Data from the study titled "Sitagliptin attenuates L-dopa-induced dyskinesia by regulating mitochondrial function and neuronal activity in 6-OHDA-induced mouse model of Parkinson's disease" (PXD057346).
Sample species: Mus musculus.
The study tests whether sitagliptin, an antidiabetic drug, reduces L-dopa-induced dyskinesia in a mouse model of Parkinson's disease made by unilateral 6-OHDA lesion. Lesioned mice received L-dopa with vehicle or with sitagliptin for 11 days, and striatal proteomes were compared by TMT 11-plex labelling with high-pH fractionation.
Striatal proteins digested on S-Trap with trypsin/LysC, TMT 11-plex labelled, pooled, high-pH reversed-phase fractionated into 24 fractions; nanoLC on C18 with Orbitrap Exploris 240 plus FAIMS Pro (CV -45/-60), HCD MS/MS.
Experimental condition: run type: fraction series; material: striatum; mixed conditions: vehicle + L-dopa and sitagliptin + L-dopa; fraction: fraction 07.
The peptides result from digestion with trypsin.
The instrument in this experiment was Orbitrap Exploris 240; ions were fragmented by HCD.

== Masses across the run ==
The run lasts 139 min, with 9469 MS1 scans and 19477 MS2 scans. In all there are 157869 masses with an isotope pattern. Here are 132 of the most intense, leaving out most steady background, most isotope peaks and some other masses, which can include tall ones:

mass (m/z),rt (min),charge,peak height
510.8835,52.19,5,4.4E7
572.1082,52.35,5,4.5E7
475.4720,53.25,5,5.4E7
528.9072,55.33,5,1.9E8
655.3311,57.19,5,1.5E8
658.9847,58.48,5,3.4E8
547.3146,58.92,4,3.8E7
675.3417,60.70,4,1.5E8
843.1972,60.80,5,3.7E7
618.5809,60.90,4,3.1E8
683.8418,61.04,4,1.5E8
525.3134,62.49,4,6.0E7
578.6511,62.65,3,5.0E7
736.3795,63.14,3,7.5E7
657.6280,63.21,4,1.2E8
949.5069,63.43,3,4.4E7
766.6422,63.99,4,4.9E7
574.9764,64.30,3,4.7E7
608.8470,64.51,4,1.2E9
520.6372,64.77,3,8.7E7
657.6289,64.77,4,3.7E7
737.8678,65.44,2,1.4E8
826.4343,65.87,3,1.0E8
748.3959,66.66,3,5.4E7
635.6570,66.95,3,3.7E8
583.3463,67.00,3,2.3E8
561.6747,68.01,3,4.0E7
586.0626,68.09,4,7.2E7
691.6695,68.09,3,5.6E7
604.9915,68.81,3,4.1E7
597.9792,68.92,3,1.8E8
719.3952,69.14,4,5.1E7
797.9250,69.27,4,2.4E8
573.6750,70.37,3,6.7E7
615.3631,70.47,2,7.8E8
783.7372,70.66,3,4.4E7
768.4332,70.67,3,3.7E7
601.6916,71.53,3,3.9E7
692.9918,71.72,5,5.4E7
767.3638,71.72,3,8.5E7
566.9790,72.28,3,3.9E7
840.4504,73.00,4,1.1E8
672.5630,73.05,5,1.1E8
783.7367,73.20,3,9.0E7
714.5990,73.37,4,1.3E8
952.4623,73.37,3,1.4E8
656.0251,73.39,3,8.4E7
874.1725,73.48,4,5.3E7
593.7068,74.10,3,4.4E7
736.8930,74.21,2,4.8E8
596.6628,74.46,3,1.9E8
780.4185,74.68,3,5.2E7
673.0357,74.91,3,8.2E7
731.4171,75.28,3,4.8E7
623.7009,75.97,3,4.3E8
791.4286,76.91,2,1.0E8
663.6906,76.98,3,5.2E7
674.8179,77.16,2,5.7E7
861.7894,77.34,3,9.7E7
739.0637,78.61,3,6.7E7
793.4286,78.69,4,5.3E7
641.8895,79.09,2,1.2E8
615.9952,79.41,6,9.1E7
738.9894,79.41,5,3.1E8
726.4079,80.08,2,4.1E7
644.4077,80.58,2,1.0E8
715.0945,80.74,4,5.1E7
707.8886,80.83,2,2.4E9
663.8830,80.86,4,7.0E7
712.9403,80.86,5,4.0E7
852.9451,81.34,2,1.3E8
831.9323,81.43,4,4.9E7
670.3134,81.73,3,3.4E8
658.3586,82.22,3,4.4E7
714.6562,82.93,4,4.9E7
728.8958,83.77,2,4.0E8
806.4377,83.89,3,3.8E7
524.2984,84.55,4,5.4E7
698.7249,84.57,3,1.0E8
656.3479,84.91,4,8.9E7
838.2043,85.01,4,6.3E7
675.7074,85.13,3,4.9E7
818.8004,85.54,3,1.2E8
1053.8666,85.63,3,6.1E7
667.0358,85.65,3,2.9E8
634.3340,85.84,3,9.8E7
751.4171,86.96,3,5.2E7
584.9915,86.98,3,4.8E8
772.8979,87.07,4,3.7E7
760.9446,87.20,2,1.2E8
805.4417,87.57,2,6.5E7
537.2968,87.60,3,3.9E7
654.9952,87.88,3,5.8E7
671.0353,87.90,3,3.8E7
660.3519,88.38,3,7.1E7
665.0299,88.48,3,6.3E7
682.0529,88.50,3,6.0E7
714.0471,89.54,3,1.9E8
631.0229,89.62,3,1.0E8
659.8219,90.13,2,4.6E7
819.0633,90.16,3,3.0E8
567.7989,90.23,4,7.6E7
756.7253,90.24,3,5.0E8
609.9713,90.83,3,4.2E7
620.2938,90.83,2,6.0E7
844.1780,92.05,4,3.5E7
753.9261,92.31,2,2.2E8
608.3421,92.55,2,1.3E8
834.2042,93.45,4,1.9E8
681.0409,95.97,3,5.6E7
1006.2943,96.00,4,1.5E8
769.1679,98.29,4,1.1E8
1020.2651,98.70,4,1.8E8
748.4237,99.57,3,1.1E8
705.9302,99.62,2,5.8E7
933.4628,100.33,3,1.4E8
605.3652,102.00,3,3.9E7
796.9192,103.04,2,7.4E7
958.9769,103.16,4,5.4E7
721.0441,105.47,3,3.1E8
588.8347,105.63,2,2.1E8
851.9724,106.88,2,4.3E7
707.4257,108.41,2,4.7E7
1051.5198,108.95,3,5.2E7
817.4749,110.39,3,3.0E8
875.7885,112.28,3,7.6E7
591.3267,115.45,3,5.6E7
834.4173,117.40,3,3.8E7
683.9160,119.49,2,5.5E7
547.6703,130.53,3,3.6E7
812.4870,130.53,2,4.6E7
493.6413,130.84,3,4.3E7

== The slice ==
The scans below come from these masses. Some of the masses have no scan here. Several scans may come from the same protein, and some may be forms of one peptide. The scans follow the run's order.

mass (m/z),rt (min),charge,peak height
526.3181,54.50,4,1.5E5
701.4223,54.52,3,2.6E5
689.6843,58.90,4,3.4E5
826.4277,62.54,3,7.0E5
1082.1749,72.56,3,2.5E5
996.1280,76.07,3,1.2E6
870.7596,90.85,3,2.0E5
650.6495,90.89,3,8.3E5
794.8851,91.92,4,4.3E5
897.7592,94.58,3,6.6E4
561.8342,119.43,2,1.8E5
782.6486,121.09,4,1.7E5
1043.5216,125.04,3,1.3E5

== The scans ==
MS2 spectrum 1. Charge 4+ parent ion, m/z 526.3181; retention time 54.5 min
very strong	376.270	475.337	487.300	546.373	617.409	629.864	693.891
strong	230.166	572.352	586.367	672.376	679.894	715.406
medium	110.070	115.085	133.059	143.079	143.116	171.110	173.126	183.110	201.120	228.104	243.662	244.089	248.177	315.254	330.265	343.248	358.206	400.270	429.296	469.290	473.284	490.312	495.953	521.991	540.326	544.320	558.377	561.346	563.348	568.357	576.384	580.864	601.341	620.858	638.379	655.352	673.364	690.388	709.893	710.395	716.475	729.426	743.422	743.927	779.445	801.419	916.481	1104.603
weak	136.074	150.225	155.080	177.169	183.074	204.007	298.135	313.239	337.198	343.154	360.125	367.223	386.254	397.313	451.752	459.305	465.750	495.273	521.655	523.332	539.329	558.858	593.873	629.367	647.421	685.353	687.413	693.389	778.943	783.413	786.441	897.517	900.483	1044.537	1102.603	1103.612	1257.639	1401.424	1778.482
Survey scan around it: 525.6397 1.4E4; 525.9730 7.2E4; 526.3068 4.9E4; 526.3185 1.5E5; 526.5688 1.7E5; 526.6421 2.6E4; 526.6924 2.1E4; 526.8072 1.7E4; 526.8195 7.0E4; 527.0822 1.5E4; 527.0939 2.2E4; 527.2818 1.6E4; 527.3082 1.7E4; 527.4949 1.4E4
Leading candidate: [TMT6plex]-IGSVEAK[TMT6plex]DQVAAVK[TMT6plex]
Confidence: 0.99
From: Inactive dipeptidyl peptidase 10 (Dpp10, Q6NXK7)
Peak annotations: AA-CO internal = 115.085; AA internal = 143.079; VA-CO internal = 143.116; VA internal = 171.110; cleaved tag = 230.166; DQ internal = 244.089; a1 = 315.254; DQV internal = 343.154; b1 = 343.248; y1 = 376.270; b2 = 400.270; AK[TMT6plex] internal = 429.296; a3 = 459.305; b3-H2O = 469.290; K[TMT6plex]D internal = 473.284; y2 = 475.337; b3 = 487.300; AK[TMT6plex]D internal = 544.320; y3 = 546.373; b7-H2O++ = 563.348; b4-H2O = 568.357; b7++ = 572.352; b4 = 586.367; K[TMT6plex]DQ internal = 601.341; y4 = 617.409; b8-H2O++ = 620.858; b8++ = 629.864; AK[TMT6plex]DQ internal = 672.376; EAK[TMT6plex]D internal = 673.364; a5 = 687.413; b9++ = 693.891; b5 = 715.406; y5 = 716.475; b10++ = 743.422; b10++ 13C = 743.927; b11++ = 778.943; b6 = 786.441

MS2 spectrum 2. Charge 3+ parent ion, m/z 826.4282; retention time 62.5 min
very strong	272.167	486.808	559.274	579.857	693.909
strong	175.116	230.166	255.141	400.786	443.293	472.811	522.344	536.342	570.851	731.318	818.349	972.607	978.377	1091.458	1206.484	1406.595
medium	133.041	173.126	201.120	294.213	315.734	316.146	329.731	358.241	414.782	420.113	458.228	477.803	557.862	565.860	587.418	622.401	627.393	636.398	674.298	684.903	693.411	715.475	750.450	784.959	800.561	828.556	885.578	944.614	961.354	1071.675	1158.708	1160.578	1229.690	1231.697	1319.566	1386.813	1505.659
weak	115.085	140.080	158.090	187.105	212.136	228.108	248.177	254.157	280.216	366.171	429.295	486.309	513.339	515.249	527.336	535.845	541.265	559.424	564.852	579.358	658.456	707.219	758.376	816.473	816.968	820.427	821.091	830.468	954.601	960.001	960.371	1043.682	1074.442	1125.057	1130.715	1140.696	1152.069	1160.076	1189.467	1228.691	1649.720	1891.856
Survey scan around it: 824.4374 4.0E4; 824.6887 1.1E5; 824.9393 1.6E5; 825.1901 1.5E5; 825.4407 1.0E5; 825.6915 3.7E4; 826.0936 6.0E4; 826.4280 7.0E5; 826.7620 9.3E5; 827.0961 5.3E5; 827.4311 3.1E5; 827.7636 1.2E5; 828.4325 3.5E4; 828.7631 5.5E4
Leading candidate: [TMT6plex]-K[TMT6plex]AGLGSVSLDLC[Carbamidomethyl]SGDTGEPR
Confidence: 0.99
From: eEF1A lysine and N-terminal methyltransferase (Mettl13, Q91YR5)
Peak annotations: immonium C(cam) = 133.041; y1-NH3 = 158.090; SL-CO internal = 173.126; y1 = 175.116; SV internal = 187.105; SL internal = 201.120; cleaved tag = 230.166; y2-H2O = 254.157; y2-NH3 = 255.141; y2 = 272.167; b1++ = 294.213; SLD internal = 316.146; b2++ = 329.731; b3++ = 358.241; b4++ = 414.782; C[Carbamidomethyl]SGD internal = 420.113; b5++ = 443.293; y4 = 458.228; b6-H2O++ = 477.803; b6++ = 486.808; b7-H2O++ = 527.336; b7++ = 536.342; y5-H2O = 541.265; y5 = 559.274; a1 = 559.424; b8-H2O++ = 570.851; b8++ = 579.857; b1 = 587.418; b9-H2O++ = 627.393; b9++ = 636.398; b2 = 658.456; y6 = 674.298; b10-H2O++ = 684.903; b10++ = 693.909; b3 = 715.475; y7 = 731.318; b11++ = 750.450; a4 = 800.561; y8 = 818.349; prec-H2O+++ = 820.427; b4 = 828.556; b12++ = 830.468; b5 = 885.578; a6 = 944.614; b6-H2O = 954.601; b15++ = 960.001; y9-H2O = 960.371; y9-NH3 = 961.354; b6 = 972.607; y9 = 978.377; a7 = 1043.682; b7 = 1071.675; y10-NH3 = 1074.442; y10 = 1091.458; a8 = 1130.715; b8-H2O = 1140.696; b8 = 1158.708; y11-NH3 = 1189.467; y11 = 1206.484; y12 = 1319.566; b10 = 1386.813; y13 = 1406.595; y14 = 1505.659; y16 = 1649.720

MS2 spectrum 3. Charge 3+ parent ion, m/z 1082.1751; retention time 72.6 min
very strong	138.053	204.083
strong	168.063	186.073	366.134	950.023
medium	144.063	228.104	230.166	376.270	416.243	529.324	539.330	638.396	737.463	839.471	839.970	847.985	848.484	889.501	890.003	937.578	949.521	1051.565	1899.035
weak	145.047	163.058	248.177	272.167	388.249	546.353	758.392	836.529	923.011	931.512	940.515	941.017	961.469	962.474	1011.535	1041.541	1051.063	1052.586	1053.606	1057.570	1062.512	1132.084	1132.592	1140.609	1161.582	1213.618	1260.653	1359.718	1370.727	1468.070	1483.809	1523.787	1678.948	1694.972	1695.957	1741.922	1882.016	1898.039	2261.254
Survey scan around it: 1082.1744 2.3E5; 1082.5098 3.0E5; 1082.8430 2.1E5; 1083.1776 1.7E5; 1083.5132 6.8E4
Leading candidate: [TMT6plex]-WINDTVVVYK[TMT6plex] carrying about 1550 Da of N-glycan of unsettled composition
Confidence: 0.90
From: Inactive dipeptidyl peptidase 10 (Dpp10, Q6NXK7)
Peak annotations: HexNAc fragment oxonium = 138.053; HexNAc fragment oxonium = 144.063; HexNAc-2H2O oxonium = 168.063; HexNAc-H2O oxonium = 186.073; HexNAc oxonium = 204.083; cleaved tag = 230.166; HexHexNAc oxonium = 366.134; y1 = 376.270; a1 = 388.249; b1 = 416.243; b2 = 529.324; y2 = 539.330; y3 = 638.396; y4 = 737.463; b4 = 758.392; y5 = 836.529; Y0++ = 847.985; Y0++ 13C = 848.484; y6 = 937.578; Y1++ = 949.521; Y1++ 13C = 950.023; Y2++ = 1051.063; Y2++ 13C = 1051.565; b7 = 1057.570; Y3++ = 1132.084; Y3++ 13C = 1132.592; Y0 = 1694.972; Y1 = 1898.039; Y1 13C = 1899.035

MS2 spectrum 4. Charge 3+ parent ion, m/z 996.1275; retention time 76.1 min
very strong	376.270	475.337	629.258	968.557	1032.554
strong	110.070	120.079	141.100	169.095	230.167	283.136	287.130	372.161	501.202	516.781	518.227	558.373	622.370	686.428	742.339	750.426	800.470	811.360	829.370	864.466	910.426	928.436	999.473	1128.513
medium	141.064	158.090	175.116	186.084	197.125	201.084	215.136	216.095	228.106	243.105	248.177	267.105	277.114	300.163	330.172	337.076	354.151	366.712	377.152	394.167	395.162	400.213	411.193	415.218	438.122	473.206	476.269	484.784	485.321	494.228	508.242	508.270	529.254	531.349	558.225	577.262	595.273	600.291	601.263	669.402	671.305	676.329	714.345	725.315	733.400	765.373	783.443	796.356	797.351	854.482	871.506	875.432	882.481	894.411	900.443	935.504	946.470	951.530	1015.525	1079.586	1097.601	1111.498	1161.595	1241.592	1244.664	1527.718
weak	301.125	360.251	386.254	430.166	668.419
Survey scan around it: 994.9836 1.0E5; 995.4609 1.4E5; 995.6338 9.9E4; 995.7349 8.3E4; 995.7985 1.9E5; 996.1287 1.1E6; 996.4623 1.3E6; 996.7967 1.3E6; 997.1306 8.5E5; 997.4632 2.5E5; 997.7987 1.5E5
Leading candidate: not identified

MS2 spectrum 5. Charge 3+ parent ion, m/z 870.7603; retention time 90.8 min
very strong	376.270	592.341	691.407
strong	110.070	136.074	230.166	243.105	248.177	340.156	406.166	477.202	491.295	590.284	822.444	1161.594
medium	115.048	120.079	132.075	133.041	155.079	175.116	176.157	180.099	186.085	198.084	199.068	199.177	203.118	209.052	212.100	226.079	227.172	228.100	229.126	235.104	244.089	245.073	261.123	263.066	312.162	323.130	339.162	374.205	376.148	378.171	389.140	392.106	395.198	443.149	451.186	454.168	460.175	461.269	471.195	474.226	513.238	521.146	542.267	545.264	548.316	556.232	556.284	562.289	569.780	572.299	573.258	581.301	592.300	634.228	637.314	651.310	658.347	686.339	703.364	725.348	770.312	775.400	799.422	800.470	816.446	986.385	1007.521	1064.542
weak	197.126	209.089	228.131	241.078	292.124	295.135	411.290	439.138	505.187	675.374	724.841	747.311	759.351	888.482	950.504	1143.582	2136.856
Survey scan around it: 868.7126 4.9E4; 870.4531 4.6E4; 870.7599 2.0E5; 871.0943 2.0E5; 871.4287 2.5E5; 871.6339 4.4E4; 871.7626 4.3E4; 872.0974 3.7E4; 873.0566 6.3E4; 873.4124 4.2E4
Leading candidate: NQYALLLIM[Oxidation]DEEPGGQMVTDK[TMT6plex]
Confidence: 0.99
From: Inactive dipeptidyl peptidase 10 (Dpp10, Q6NXK7)
Peak annotations: GG internal = 115.048; immonium Y = 136.074; PG internal = 155.079; GQ internal = 186.085; LL-CO internal = 199.177; PGG internal = 212.100; b2-NH3 = 226.079; LL internal = 227.172; cleaved tag = 230.166; YA internal = 235.104; b2 = 243.105; DE internal = 245.073; IM[Oxidation] internal = 261.123; M[Oxidation]D internal = 263.066; QY internal = 292.124; PGGQ internal = 340.156; LIM[Oxidation] internal = 374.205; IM[Oxidation]D internal = 376.148; y1 = 376.270; a3 = 378.171; b3-NH3 = 389.140; M[Oxidation]DE internal = 392.106; b3 = 406.166; ALLL internal = 411.290; b4-NH3 = 460.175; YALL internal = 461.269; PGGQM internal = 471.195; b4 = 477.202; y2 = 491.295; IM[Oxidation]DE internal = 505.187; M[Oxidation]DEE internal = 521.146; a5 = 562.289; y9-H2O++ = 572.299; b5-NH3 = 573.258; y9++ = 581.301; b5 = 590.284; y3 = 592.341; y10-NH3++ = 637.314; a6 = 675.374; b6-NH3 = 686.339; y4 = 691.407; b6 = 703.364; b7-NH3 = 799.422; b7 = 816.446; y5 = 822.444; y6 = 950.504; y7 = 1007.521; y8 = 1064.542; y9-H2O = 1143.582; y9 = 1161.594

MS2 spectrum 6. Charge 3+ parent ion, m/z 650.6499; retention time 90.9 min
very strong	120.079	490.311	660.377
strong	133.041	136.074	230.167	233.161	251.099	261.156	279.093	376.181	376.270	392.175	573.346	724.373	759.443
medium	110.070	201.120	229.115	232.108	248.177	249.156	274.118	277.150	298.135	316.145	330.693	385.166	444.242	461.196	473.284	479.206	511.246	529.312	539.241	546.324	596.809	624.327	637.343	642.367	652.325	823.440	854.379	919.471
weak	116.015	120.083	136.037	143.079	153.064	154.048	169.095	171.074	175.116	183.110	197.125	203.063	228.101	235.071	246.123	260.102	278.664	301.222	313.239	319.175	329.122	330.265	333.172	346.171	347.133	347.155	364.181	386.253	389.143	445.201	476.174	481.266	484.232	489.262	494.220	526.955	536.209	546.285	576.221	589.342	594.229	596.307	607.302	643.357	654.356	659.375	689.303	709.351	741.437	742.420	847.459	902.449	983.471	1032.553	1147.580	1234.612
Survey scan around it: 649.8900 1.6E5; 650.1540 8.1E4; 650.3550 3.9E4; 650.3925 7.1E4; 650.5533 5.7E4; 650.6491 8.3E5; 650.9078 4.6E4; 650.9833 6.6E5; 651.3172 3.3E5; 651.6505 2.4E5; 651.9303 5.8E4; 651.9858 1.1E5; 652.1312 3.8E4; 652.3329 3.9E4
Leading candidate: FLDYLSDLC[Carbamidomethyl]VSM[Oxidation]NK[TMT6plex]
Confidence: 0.99
From: Inositol 1,4,5-trisphosphate-gated calcium channel ITPR1 (Itpr1, P11881)
Peak annotations: immonium F = 120.079; immonium C(cam) = 133.041; immonium Y = 136.074; LS-H2O internal = 183.110; LS internal = 201.120; SD internal = 203.063; LD internal = 229.115; cleaved tag = 230.167; C[Carbamidomethyl]V-CO internal = 232.108; a2 = 233.161; SM[Oxidation] internal = 235.071; LC[Carbamidomethyl]-CO internal = 246.123; YL-CO internal = 249.156; DY-CO internal = 251.099; C[Carbamidomethyl]V internal = 260.102; b2 = 261.156; LC[Carbamidomethyl] internal = 274.118; YL internal = 277.150; DY internal = 279.093; LSD-H2O internal = 298.135; LSD internal = 316.145; y3++ = 319.175; C[Carbamidomethyl]VS-H2O internal = 329.122; YLS-H2O internal = 346.171; C[Carbamidomethyl]VS internal = 347.133; YLS internal = 364.181; b3 = 376.181; y1 = 376.270; DLC[Carbamidomethyl] internal = 389.143; LDY internal = 392.175; y2-NH3 = 473.284; SDLC[Carbamidomethyl] internal = 476.174; DYLS internal = 479.206; y2 = 490.311; a4 = 511.246; b4 = 539.241; y3-CH4SO = 573.346; a5 = 624.327; y3 = 637.343; b5 = 652.325; y4-CH4SO = 660.377; y4 = 724.373; y5-CH4SO = 759.443; y5 = 823.440; b7 = 854.379; y6-CH4SO = 919.471; y6 = 983.471; y7-CH4SO = 1032.553; y8-CH4SO = 1147.580; y9-CH4SO = 1234.612

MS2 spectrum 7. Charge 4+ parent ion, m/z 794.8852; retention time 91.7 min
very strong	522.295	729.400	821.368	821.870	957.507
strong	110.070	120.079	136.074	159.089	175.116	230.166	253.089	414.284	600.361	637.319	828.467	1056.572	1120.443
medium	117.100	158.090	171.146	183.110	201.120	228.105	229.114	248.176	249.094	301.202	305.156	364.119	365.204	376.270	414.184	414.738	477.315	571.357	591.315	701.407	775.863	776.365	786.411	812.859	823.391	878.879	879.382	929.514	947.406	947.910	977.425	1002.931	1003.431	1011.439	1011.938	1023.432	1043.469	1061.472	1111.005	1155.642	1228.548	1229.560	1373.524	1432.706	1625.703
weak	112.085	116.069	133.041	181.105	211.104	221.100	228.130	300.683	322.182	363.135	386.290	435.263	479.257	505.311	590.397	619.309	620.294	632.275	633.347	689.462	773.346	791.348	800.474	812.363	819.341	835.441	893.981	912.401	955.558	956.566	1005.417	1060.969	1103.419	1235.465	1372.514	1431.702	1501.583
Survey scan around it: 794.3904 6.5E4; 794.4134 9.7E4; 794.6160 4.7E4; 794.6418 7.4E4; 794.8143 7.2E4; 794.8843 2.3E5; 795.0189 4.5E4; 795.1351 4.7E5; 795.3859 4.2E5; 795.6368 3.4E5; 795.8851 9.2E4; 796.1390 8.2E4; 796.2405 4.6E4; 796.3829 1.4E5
Leading candidate: [TMT6plex]-ALWEVEVVQHDPC[Carbamidomethyl]RGGAGYWN[Deamidated]SLFR
Confidence: 0.99
From: Inositol 1,4,5-trisphosphate-gated calcium channel ITPR1 (Itpr1, P11881)
Peak annotations: immonium H = 110.070; immonium R-NH3 = 112.085; immonium F = 120.079; immonium C(cam) = 133.041; immonium Y = 136.074; y1-NH3 = 158.090; immonium W = 159.089; y1 = 175.116; SL-H2O internal = 183.110; SL internal = 201.120; EV-H2O internal = 211.104; VQ internal = 228.130; EV internal = 229.114; cleaved tag = 230.166; HD internal = 253.089; b1 = 301.202; y2-NH3 = 305.156; y2 = 322.182; a2 = 386.290; PC[Carbamidomethyl]R internal = 414.184; b2 = 414.284; y3 = 435.263; y4 = 522.295; b3 = 600.361; y5-H2O = 619.309; y5-NH3 = 620.294; y5 = 637.319; a4 = 701.407; b4 = 729.400; a5 = 800.474; y14-H2O++ = 812.363; y14-NH3++ = 812.859; y14++ = 821.368; y14++ 13C = 821.870; y6 = 823.391; b5 = 828.467; y15++ = 878.879; y15++ 13C = 879.382; a6 = 929.514; y16++ = 947.406; y16++ 13C = 947.910; b6 = 957.507; y17-NH3++ = 1002.931; y17-NH3++ 13C = 1003.431; y17++ = 1011.439; y17++ 13C = 1011.938; y8 = 1043.469; b7 = 1056.572; y18++ = 1060.969; y18++ 13C = 1061.472; b8 = 1155.642; y11 = 1228.548; y11 13C = 1229.560

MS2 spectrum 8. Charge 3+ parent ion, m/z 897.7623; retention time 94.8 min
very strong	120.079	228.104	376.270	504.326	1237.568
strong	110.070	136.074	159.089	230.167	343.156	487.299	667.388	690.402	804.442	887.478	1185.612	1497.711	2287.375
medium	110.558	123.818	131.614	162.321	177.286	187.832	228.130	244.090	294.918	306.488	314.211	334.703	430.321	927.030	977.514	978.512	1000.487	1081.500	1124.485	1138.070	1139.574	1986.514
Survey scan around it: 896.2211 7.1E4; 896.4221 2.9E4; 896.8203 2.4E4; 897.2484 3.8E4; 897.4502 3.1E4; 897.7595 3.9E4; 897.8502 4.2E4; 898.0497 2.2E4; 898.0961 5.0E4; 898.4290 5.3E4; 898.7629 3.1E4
Leading candidate: INDFFLRSEDLFNEM[Oxidation]NWQK[TMT6plex]
Confidence: 0.90
From: Inositol 1,4,5-trisphosphate-gated calcium channel ITPR1 (Itpr1, P11881)
Peak annotations: immonium F = 120.079; immonium W = 159.089; b2 = 228.130; cleaved tag = 230.167; NE internal = 244.090; b3 = 343.156; y1 = 376.270; y2-NH3 = 487.299; y2 = 504.326; y3 = 690.402; y4 = 804.442; y5-CH4SO = 887.478; b10 = 1237.568; b12 = 1497.711

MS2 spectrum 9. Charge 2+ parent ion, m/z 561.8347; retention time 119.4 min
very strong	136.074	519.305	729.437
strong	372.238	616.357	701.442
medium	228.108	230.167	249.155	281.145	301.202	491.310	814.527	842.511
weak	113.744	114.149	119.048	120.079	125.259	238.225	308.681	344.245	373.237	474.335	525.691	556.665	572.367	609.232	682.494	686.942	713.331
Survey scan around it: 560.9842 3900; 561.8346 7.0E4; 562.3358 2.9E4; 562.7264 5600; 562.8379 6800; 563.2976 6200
Leading candidate: [TMT6plex]-AAFPLLYV
Confidence: 0.99
From: eEF1A lysine and N-terminal methyltransferase (Mettl13, Q91YR5)
Peak annotations: immonium F = 120.079; immonium Y = 136.074; cleaved tag = 230.167; y2 = 281.145; b1 = 301.202; a2 = 344.245; b2 = 372.238; a3 = 491.310; b3 = 519.305; b4 = 616.357; a5 = 701.442; b5 = 729.437

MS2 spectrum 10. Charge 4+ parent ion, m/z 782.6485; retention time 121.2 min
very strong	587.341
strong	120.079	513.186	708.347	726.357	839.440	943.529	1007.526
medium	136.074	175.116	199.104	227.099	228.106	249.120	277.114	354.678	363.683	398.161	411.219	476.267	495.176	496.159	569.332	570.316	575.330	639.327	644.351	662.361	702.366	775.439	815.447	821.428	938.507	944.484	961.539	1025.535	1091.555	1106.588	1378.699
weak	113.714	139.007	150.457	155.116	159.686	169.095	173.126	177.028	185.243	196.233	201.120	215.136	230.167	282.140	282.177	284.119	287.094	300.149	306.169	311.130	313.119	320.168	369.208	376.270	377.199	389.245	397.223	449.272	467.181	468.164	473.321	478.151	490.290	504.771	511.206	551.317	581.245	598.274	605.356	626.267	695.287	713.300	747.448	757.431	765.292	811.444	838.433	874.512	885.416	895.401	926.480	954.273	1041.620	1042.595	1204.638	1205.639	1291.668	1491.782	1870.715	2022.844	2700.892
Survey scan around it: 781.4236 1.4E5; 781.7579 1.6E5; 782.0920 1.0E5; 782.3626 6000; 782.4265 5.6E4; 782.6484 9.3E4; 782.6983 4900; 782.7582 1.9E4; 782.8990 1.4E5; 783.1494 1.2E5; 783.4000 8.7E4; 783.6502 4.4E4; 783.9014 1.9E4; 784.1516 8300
Leading candidate: [TMT6plex]-M[Oxidation]VYSLVSVPEGNDISSIFELDPTTLR
Confidence: 0.99
From: Inositol 1,4,5-trisphosphate-gated calcium channel ITPR1 (Itpr1, P11881)
Peak annotations: immonium F = 120.079; immonium Y = 136.074; SL-CO internal = 173.126; y1 = 175.116; PT internal = 199.104; SL internal = 201.120; TL internal = 215.136; PE internal = 227.099; cleaved tag = 230.167; FE-CO internal = 249.120; FE internal = 277.114; PTT-H2O internal = 282.140; PEG internal = 284.119; GND internal = 287.094; PTT internal = 300.149; b1 = 377.199; y3 = 389.245; PEGN internal = 398.161; b2 = 476.267; y4 = 490.290; PEGND internal = 513.186; y5-H2O = 569.332; y5-NH3 = 570.316; b3-CH4SO = 575.330; y5 = 587.341; PEGNDI internal = 626.267; b3 = 639.327; b4-CH4SO = 662.361; y6 = 702.366; b4-H2O = 708.347; b4 = 726.357; b5-CH4SO = 775.439; a5 = 811.444; y7 = 815.447; b5-H2O = 821.428; b5 = 839.440; b6-CH4SO = 874.512; y8-H2O = 926.480; b6 = 938.507; y8 = 944.484; b7-CH4SO = 961.539; b7-H2O = 1007.526; b7 = 1025.535; y9 = 1091.555; b8-H2O = 1106.588; y10 = 1204.638; y10 13C = 1205.639; y11 = 1291.668; y12 = 1378.699; y13 = 1491.782

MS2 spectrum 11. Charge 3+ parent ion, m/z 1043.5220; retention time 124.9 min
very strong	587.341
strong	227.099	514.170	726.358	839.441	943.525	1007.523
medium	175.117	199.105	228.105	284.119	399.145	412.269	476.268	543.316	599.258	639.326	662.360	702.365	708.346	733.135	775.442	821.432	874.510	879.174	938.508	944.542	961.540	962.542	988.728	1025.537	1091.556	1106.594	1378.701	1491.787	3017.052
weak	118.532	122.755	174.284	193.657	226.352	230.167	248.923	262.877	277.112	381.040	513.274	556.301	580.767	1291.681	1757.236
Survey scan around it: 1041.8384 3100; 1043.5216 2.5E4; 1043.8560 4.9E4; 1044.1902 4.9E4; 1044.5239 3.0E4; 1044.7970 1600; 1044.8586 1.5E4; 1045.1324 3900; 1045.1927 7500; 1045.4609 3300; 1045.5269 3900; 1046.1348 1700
Relative to scan 10, the neutral mass is about 0.98 Da heavier. The peaks in common include scan 10's b7, y1, y5, y6, y9, y11, y12 and y13.
Leading candidate: [TMT6plex]-M[Oxidation]VYSLVSVPEGN[Deamidated]DISSIFELDPTTLR
Confidence: 0.70
Competing matches: [TMT6plex]-M[Oxidation]VYSLVSVPEGNDISSIFELDPTTLR selected as M+1 [0.20]
From: Inositol 1,4,5-trisphosphate-gated calcium channel ITPR1 (Itpr1, P11881)
Peak annotations under the best match: y1 = 175.117; PT internal = 199.105; PE internal = 227.099; cleaved tag = 230.167; FE internal = 277.112; PEG internal = 284.119; PEGN[Deamidated] internal = 399.145; b2-CH4SO = 412.269; b2 = 476.268; PEGN[Deamidated]D internal = 514.170; y5 = 587.341; b3 = 639.326; b4-CH4SO = 662.360; y6 = 702.365; b4-H2O = 708.346; b4 = 726.358; b5-CH4SO = 775.442; b5-H2O = 821.432; b5 = 839.441; b6-CH4SO = 874.510; b6 = 938.508; b7-CH4SO = 961.540; b7-CH4SO 13C = 962.542; b7-H2O = 1007.523; b7 = 1025.537; y9 = 1091.556; b8-H2O = 1106.594; y11 = 1291.681; y12 = 1378.701; y13 = 1491.787

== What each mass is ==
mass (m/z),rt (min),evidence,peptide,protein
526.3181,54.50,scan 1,[TMT6plex]-IGSVEAK[TMT6plex]DQVAAVK[TMT6plex],Dpp10
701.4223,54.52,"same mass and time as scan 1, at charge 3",[TMT6plex]-IGSVEAK[TMT6plex]DQVAAVK[TMT6plex],Dpp10
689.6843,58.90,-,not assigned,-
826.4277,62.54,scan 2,[TMT6plex]-K[TMT6plex]AGLGSVSLDLC[Carbamidomethyl]SGDTGEPR,Mettl13
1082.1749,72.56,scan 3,"[TMT6plex]-WINDTVVVYK[TMT6plex] with an N-glycan of about 1550 Da, composition not settled",Dpp10
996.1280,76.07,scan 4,not assigned,-
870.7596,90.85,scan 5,NQYALLLIM[Oxidation]DEEPGGQMVTDK[TMT6plex],Dpp10
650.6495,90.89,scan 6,FLDYLSDLC[Carbamidomethyl]VSM[Oxidation]NK[TMT6plex],Itpr1
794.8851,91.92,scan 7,[TMT6plex]-ALWEVEVVQHDPC[Carbamidomethyl]RGGAGYWN[Deamidated]SLFR,Itpr1
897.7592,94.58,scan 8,INDFFLRSEDLFNEM[Oxidation]NWQK[TMT6plex],Itpr1
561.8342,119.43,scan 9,[TMT6plex]-AAFPLLYV,Mettl13
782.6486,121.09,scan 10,[TMT6plex]-M[Oxidation]VYSLVSVPEGNDISSIFELDPTTLR,Itpr1
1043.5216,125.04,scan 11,[TMT6plex]-M[Oxidation]VYSLVSVPEGN[Deamidated]DISSIFELDPTTLR (uncertain),Itpr1

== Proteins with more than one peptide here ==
- Scans 1, 3 and 5: 3 peptides of Inactive dipeptidyl peptidase 10 (Dpp10, Q6NXK7). These scans cover residues 89-98, 560-580 and 620-633 of its 797 residues.
- Scans 2 and 9: 2 peptides of eEF1A lysine and N-terminal methyltransferase (Mettl13, Q91YR5). These scans cover residues 262-281 and 631-638 of its 698 residues.
- Scans 6, 7, 8, 10 and 11: 4 peptides of Inositol 1,4,5-trisphosphate-gated calcium channel ITPR1 (Itpr1, P11881). These scans cover residues 280-304, 351-376, 630-643 and 2239-2257 of its 2749 residues.